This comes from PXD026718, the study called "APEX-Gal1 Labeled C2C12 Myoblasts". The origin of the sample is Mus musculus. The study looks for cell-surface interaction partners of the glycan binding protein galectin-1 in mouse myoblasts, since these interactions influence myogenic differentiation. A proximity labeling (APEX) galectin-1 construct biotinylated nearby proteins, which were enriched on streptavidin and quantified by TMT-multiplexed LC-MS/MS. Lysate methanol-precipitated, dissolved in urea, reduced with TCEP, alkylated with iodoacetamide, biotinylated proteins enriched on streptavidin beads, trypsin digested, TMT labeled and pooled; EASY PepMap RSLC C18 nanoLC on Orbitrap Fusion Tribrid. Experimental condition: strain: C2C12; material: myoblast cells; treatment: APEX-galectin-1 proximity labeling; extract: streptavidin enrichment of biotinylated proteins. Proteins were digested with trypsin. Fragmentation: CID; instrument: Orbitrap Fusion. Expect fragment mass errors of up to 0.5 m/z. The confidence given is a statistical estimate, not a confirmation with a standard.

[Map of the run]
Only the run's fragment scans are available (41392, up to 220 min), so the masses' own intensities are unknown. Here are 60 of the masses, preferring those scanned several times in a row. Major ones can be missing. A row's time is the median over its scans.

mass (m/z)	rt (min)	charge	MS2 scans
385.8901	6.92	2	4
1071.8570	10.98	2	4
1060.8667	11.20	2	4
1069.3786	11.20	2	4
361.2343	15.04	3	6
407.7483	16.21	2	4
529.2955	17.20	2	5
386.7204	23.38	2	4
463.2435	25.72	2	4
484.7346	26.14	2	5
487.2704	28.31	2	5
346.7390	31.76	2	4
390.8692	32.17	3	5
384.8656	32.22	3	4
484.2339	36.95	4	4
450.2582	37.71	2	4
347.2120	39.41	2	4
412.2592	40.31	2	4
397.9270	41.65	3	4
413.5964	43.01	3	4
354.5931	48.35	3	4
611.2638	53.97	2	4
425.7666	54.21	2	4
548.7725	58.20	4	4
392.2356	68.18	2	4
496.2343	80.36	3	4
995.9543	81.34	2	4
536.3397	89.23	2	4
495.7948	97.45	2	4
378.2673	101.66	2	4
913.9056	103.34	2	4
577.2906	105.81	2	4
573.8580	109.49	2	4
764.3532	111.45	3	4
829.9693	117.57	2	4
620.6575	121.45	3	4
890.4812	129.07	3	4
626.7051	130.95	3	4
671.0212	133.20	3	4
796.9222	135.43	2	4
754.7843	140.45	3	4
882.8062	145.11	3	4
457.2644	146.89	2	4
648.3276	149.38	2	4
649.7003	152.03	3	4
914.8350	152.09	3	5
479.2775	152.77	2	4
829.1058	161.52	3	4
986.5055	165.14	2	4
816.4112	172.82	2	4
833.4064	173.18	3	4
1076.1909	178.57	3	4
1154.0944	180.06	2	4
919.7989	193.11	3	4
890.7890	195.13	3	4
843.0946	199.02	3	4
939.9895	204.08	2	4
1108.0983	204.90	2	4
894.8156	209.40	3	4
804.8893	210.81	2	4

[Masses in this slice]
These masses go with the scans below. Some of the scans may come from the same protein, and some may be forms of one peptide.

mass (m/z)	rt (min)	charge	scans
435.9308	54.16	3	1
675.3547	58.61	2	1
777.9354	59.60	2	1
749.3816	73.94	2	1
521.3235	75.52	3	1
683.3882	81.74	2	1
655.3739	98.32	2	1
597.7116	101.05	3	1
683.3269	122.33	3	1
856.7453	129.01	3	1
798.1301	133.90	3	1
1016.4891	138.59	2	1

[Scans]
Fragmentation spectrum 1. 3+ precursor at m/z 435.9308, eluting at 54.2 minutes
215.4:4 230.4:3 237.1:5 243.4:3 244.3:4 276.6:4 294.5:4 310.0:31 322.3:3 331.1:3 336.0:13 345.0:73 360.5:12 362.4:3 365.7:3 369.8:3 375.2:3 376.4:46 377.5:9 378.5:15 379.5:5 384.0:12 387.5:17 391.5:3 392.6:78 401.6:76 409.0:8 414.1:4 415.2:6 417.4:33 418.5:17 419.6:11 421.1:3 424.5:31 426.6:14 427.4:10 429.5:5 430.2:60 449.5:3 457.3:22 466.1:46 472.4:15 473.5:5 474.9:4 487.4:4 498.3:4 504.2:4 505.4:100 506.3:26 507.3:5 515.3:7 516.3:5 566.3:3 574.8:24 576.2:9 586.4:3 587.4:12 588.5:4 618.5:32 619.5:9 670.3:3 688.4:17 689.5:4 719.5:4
Marked peaks: y1 (376.4), y2 (505.4), y3 (618.5), y3²⁺ (310.0), y4 (719.5), y4²⁺ (360.5), b2 (472.4), b3 (587.4), b4 (688.4), b4²⁺ (345.0), b5²⁺ (401.6), b6²⁺ (466.1), y2-H2O (487.4), y5-H2O²⁺ (409.0), b4-H2O²⁺ (336.0), prec-H2O³⁺ (430.2), y1+i (377.5), b2+i (473.5), y2+i (506.3), b3+i (588.5), y3+i (619.5), b4+i (689.5)
Potential peptides: {"NK(+229.16)DTLEK(+229.16)": "90%"}
Protein: Collectin-12 (Colec12, Q8K4Q8)

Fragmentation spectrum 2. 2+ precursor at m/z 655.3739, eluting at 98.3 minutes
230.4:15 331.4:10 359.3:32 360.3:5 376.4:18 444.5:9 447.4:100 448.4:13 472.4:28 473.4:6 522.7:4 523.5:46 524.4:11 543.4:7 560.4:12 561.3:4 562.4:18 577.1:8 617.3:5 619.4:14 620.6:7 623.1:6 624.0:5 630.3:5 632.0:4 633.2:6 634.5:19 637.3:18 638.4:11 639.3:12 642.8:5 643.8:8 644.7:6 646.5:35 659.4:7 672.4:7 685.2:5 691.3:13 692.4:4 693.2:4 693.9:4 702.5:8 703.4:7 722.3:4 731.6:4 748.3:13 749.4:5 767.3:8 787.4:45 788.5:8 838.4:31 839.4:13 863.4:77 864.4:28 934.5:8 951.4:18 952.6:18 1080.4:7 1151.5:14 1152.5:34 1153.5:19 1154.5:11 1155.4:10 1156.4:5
Marked peaks: y1 (376.4), y2 (447.4), y3 (562.4), y4 (691.3), y5 (838.4), y6 (951.4), b1 (359.3), b2 (472.4), b3 (619.4), b4 (748.3), b5 (863.4), b6 (934.5), a1 (331.4), a2 (444.5), prec-H2O²⁺ (646.5), b1+i (360.3), y2+i (448.4), b2+i (473.4), b3+i (620.6), y4+i (692.4), b4+i (749.4), y5+i (839.4), b5+i (864.4)
Potential peptides: {"(+229.16)-EIFEDAK(+229.16)": "99%"}
Protein: Collectin-12 (Colec12, Q8K4Q8)

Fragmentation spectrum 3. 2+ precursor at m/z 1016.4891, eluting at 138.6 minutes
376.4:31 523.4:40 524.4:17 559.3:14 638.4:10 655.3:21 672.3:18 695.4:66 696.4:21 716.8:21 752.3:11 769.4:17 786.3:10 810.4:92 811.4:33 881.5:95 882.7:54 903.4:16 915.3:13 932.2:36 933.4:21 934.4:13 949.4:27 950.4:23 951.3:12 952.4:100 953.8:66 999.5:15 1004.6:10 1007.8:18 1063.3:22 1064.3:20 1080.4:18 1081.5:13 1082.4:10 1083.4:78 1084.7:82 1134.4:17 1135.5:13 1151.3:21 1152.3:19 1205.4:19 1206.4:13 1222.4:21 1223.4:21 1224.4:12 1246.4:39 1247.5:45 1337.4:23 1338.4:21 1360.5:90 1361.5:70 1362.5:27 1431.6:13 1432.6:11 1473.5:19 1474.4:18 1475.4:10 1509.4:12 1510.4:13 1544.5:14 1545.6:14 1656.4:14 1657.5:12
Marked peaks: y1 (376.4), y2 (523.4), y3 (638.4), y4 (695.4), y5 (810.4), y6 (881.5), y7 (952.4), y8 (1083.4), y9 (1246.4), y10 (1360.5), y11 (1473.5), y12 (1544.5), b5 (559.3), b6 (672.3), b7 (786.3), b8 (949.4), b9 (1080.4), b10 (1151.3), b11 (1222.4), b12 (1337.4), b14 (1509.4), b6-NH3 (655.3), b7-NH3 (769.4), b9-NH3 (1063.3), b10-NH3 (1134.4), b11-NH3 (1205.4), y2+i (524.4), y4+i (696.4), y5+i (811.4), y6+i (882.7), b9+i (1081.5), b10-NH3+i (1135.5), b10+i (1152.3), b11-NH3+i (1206.4), b11+i (1223.4), b12+i (1338.4), y10+i (1361.5), y11+i (1474.4), b14+i (1510.4), y12+i (1545.6)
Potential peptides: {"LNMEAINYMAADGDFK(+229.16)": "99%"}
Protein: Galectin-1 (Lgals1, P16045)

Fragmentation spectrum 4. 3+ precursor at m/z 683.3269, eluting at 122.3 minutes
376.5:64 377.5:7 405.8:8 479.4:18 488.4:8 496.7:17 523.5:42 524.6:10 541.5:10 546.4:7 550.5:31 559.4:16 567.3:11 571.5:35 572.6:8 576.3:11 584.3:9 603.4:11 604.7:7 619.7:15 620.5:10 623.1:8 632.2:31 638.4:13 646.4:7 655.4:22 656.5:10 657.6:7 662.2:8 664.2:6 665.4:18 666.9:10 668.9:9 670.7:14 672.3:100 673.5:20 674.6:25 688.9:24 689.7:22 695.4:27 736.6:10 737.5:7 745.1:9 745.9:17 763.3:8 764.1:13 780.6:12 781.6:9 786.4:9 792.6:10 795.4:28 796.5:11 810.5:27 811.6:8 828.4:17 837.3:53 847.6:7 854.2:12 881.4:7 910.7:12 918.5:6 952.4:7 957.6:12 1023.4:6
Against scan 3, this peptide measures about 16.00 Da heavier. Shared peaks include scan 3's b7, y1, y2, y3, y4, y5, y6 and y7.
Marked peaks: y1 (376.5), y2 (523.5), y3 (638.4), y4 (695.4), y5 (810.5), y5²⁺ (405.8), y6 (881.4), y7 (952.4), y8²⁺ (550.5), y9²⁺ (632.2), y10²⁺ (688.9), b4 (488.4), b5 (559.4), b6 (672.3), b7 (786.4), b10²⁺ (584.3), b14²⁺ (763.3), b15²⁺ (837.3), b6-NH3 (655.4), y1+i (377.5), y2+i (524.6), b6-NH3+i (656.5), b6+i (673.5), y5+i (811.6)
Potential peptides: {"LNMEAINYM(+15.99)AADGDFK(+229.16)": "99%"}
Protein: Galectin-1 (Lgals1, P16045)

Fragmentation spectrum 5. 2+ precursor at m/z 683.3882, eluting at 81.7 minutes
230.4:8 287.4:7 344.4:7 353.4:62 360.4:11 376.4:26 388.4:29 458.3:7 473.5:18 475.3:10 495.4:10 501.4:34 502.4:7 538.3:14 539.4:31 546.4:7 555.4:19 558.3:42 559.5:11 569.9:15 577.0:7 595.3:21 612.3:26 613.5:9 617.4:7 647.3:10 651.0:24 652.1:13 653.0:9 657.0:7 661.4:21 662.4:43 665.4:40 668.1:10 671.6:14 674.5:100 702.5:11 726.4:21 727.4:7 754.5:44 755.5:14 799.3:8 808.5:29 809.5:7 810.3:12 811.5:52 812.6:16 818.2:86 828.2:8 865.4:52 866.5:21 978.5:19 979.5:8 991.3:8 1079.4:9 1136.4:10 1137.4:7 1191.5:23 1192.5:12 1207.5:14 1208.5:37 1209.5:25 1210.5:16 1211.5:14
Marked peaks: y4 (458.3), y5 (555.4), y6 (612.3), y8 (808.5), y9 (865.4), y10 (978.5), y11 (1079.4), b1 (287.4), b2 (388.4), b3 (501.4), b4 (558.3), b6 (754.5), b7 (811.5), b11 (1191.5), y3-NH3 (344.4), y5-NH3 (538.3), y6-NH3 (595.3), a2 (360.4), a3 (473.5), prec-H2O²⁺ (674.5), b3+i (502.4), b4+i (559.5), y6+i (613.5), b6+i (755.5), y8+i (809.5), b7+i (812.6), y9+i (866.5), y10+i (979.5), b11+i (1192.5)
Potential peptides: {"(+229.16)-GTIGPVGPPGER": "99%"}
Protein: Collectin-12 (Colec12, Q8K4Q8)

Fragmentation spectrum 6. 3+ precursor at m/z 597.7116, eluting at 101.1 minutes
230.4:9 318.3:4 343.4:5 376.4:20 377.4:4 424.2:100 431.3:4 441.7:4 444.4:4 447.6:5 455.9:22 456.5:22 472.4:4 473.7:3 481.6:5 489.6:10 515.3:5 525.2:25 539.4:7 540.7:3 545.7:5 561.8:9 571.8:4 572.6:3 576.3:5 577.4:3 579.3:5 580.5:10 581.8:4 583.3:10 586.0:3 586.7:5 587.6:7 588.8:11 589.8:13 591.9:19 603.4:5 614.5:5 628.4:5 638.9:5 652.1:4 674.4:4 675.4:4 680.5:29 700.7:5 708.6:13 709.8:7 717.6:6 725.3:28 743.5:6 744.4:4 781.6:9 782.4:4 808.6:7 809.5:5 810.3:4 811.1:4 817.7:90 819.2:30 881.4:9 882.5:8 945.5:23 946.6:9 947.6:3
Marked peaks: y1 (376.4), y3²⁺ (424.2), y5²⁺ (525.2), y6²⁺ (589.8), y7²⁺ (638.9), y9²⁺ (725.3), b2 (444.4), b3 (515.3), b4 (614.5), b5 (743.5), b7 (945.5), b9²⁺ (708.6), y6-H2O²⁺ (580.5), prec-H2O³⁺ (591.9), y1+i (377.4), b5+i (744.4), b7+i (946.6)
Potential peptides: {"(+229.16)-LTAVESDLK(+229.16)K(+229.16)": "99%"}
Protein: Collectin-12 (Colec12, Q8K4Q8)

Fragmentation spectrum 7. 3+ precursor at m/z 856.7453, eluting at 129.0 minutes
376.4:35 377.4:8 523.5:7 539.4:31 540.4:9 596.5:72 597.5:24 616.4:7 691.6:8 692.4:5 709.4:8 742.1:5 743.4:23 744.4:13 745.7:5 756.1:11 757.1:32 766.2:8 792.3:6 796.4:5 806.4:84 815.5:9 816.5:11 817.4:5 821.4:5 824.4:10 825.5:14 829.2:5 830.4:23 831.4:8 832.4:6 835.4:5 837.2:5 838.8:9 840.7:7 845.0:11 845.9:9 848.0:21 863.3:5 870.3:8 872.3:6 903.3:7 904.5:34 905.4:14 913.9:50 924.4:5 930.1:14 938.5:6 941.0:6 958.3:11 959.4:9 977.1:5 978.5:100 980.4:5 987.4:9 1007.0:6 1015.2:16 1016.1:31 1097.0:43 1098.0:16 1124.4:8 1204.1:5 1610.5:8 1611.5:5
Marked peaks: y1 (376.4), y2 (539.4), y3 (596.5), y4 (743.4), y5 (830.4), y6 (958.3), b5 (924.4), b7 (1124.4), b9²⁺ (691.6), b10²⁺ (756.1), b11 (1610.5), b12²⁺ (870.3), b13²⁺ (913.9), b14²⁺ (987.4), b15²⁺ (1015.2), b16²⁺ (1097.0), b13-H2O²⁺ (904.5), y1+i (377.4), y2+i (540.4), y3+i (597.5), y4+i (744.4), y5+i (831.4), b11+i (1611.5)
Potential peptides: {"(+42.01)-M(+15.99)K(+229.16)DDFAEEEEVQSFGYK(+229.16)": "99%"}
Protein: Collectin-12 (Colec12, Q8K4Q8)

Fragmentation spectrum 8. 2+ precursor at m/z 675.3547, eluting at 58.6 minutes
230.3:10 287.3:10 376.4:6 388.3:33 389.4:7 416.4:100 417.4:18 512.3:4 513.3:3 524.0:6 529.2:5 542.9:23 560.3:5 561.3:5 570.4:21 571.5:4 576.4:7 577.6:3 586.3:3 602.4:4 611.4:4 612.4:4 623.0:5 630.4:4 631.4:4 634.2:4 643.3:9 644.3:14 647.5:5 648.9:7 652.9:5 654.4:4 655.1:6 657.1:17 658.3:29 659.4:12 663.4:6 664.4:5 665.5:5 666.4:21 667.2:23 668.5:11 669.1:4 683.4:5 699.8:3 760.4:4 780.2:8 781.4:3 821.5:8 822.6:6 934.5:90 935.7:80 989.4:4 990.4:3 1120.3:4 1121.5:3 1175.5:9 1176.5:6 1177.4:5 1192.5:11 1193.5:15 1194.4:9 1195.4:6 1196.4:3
Marked peaks: y5 (529.2), y6 (586.3), y7 (683.4), y8 (780.2), y10 (934.5), b1 (287.3), b2 (416.4), b4 (570.4), b7 (821.5), b9 (989.4), b11 (1175.5), y5-NH3 (512.3), a2 (388.3), prec-H2O²⁺ (666.4), b2+i (417.4), b4+i (571.5), y8+i (781.4), b7+i (822.6), b11+i (1176.5)
Potential peptides: {"(+229.16)-GEPGPPGPAGER": "99%"}
Protein: Collectin-12 (Colec12, Q8K4Q8)

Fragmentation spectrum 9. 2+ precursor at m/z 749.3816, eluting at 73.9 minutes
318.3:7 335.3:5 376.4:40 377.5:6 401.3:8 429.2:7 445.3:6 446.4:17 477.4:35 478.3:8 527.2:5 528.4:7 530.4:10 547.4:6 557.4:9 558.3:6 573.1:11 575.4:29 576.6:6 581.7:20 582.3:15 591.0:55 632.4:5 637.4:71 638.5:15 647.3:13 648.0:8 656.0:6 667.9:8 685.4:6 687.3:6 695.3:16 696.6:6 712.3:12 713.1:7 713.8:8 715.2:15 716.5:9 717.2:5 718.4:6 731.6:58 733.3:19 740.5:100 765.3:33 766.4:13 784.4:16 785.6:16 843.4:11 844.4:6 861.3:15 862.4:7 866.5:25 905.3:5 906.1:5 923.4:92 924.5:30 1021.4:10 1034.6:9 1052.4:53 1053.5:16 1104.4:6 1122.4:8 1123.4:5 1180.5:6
Marked peaks: y1 (376.4), y2 (477.4), y3 (637.4), y4 (765.3), y5 (866.5), y6 (923.4), y7 (1052.4), y8²⁺ (591.0), y9²⁺ (647.3), b3 (318.3), b4 (446.4), b5 (575.4), b6 (632.4), b7 (733.3), b8 (861.3), b9 (1021.4), b10 (1122.4), y7-H2O (1034.6), b4-NH3 (429.2), b5-H2O (557.4), b8-H2O (843.4), b10-H2O (1104.4), a5 (547.4), prec-H2O²⁺ (740.5), y1+i (377.5), y2+i (478.3), y3+i (638.5), y4+i (766.4), b8+i (862.4), y6+i (924.5), y7+i (1053.5), b10+i (1123.4)
Potential peptides: {"FGIQEGTQC(+57.02)TK(+229.16)": "99%"}
Protein: Collectin-12 (Colec12, Q8K4Q8)

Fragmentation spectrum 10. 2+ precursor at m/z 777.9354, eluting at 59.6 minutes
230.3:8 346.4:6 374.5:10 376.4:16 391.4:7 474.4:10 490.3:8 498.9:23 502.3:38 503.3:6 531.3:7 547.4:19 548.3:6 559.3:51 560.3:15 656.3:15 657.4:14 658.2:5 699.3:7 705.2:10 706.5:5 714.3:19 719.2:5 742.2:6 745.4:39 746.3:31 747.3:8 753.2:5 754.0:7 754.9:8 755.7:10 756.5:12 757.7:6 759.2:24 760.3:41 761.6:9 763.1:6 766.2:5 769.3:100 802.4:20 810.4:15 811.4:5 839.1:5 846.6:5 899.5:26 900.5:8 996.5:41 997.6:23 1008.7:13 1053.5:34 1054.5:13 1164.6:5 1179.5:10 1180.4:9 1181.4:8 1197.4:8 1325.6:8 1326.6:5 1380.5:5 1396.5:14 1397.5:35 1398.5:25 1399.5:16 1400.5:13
Marked peaks: y1 (376.4), y2 (490.3), y3 (547.4), y5 (745.4), y6 (802.4), y7 (899.5), y8 (996.5), y8²⁺ (498.9), y9 (1053.5), b3 (502.3), b4 (559.3), b5 (656.3), b7 (810.4), b11 (1179.5), y10-NH3 (1164.6), a3 (474.4), a4 (531.3), prec-H2O²⁺ (769.3), b3+i (503.3), y3+i (548.3), b4+i (560.3), b7+i (811.4), y7+i (900.5), y8+i (997.6), y9+i (1054.5), b11+i (1180.4)
Potential peptides: {"(+229.16)-GSQGPPGPTGNK(+229.16)": "99%"}
Protein: Collectin-12 (Colec12, Q8K4Q8)

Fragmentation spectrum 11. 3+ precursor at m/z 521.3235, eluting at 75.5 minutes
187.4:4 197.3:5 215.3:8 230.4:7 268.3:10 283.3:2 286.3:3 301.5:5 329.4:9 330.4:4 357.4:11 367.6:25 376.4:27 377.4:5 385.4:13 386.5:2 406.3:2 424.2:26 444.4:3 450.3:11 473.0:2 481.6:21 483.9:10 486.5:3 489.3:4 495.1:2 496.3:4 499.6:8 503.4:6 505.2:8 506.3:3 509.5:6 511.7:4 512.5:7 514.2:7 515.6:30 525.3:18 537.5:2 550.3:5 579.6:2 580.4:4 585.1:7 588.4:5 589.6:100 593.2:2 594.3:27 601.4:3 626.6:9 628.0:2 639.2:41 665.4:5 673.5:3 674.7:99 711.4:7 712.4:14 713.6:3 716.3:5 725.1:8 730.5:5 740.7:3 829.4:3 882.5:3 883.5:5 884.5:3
Compared with scan 6, this peptide measures about 229.16 Da lighter. Shared peaks include scan 6's y1, y3²⁺, y5²⁺, y6²⁺, y7²⁺ and y9²⁺. Shifted by that mass, divided by the ion's charge: that scan's b2 to 215.3, b3 to 286.3, b4 to 385.4, b9²⁺ to 594.3.
Marked peaks: y1 (376.4), y3²⁺ (424.2), y4²⁺ (481.6), y5²⁺ (525.3), y6²⁺ (589.6), y7²⁺ (639.2), y8²⁺ (674.7), y8³⁺ (450.3), y9²⁺ (725.1), y9³⁺ (483.9), b2 (215.3), b3 (286.3), b4 (385.4), b6 (601.4), b8 (829.4), b9²⁺ (594.3), b3-H2O (268.3), a2 (187.4), a4 (357.4), y2²⁺ or b4-H2O (367.6), prec-H2O³⁺ (515.6), y1+i (377.4), b4+i (386.5)
Potential peptides: {"LTAVESDLK(+229.16)K(+229.16)": "99%"}
Protein: Collectin-12 (Colec12, Q8K4Q8)

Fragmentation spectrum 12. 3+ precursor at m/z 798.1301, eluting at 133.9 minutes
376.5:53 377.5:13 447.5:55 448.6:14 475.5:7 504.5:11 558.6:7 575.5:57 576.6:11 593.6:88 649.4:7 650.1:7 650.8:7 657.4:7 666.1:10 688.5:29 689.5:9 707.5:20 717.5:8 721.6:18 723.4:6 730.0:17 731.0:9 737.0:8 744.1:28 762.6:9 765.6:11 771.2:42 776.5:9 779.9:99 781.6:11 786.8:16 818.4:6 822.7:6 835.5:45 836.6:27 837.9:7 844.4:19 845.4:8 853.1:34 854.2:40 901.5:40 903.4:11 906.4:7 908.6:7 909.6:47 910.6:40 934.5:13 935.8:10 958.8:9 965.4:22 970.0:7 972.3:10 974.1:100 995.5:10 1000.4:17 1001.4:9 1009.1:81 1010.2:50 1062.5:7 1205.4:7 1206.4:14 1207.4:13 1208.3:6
Marked peaks: y1 (376.5), y2 (447.5), y3 (575.5), y4 (688.5), y5 (835.5), b9²⁺ (666.1), b10²⁺ (730.0), b11²⁺ (779.9), b12²⁺ (853.1), b13²⁺ (909.6), b15²⁺ (1009.1), y3-NH3 (558.6), b15-H2O²⁺ (1000.4), y1+i (377.5), y2+i (448.6), y3+i (576.6), y4+i (689.5), y5+i (836.6)
Potential peptides: {"IK(+229.16)NDFQNLQQVFLQAK(+229.16)": "90%"}
Protein: Collectin-12 (Colec12, Q8K4Q8)

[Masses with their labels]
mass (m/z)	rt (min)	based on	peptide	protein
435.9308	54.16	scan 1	NK(+229.16)DTLEK(+229.16)	Colec12
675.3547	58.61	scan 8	(+229.16)-GEPGPPGPAGER	Colec12
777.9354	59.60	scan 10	(+229.16)-GSQGPPGPTGNK(+229.16)	Colec12
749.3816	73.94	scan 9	FGIQEGTQC(+57.02)TK(+229.16)	Colec12
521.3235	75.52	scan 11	LTAVESDLK(+229.16)K(+229.16)	Colec12
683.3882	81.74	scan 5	(+229.16)-GTIGPVGPPGER	Colec12
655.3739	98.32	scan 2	(+229.16)-EIFEDAK(+229.16)	Colec12
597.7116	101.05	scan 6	(+229.16)-LTAVESDLK(+229.16)K(+229.16)	Colec12
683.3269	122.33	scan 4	LNMEAINYM(+15.99)AADGDFK(+229.16)	Lgals1
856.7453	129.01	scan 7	(+42.01)-M(+15.99)K(+229.16)DDFAEEEEVQSFGYK(+229.16)	Colec12
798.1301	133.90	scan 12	IK(+229.16)NDFQNLQQVFLQAK(+229.16)	Colec12
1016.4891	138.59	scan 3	LNMEAINYMAADGDFK(+229.16)	Lgals1

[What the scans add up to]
- Scans 1, 2, 5, 6, 7, 8, 9, 10, 11 and 12: 9 peptides of Collectin-12 (Colec12, Q8K4Q8). These scans cover residues 1-17, 19-29, 83-92, 132-138, 237-252, 455-466, 473-496 and 626-632 of its 742 residues.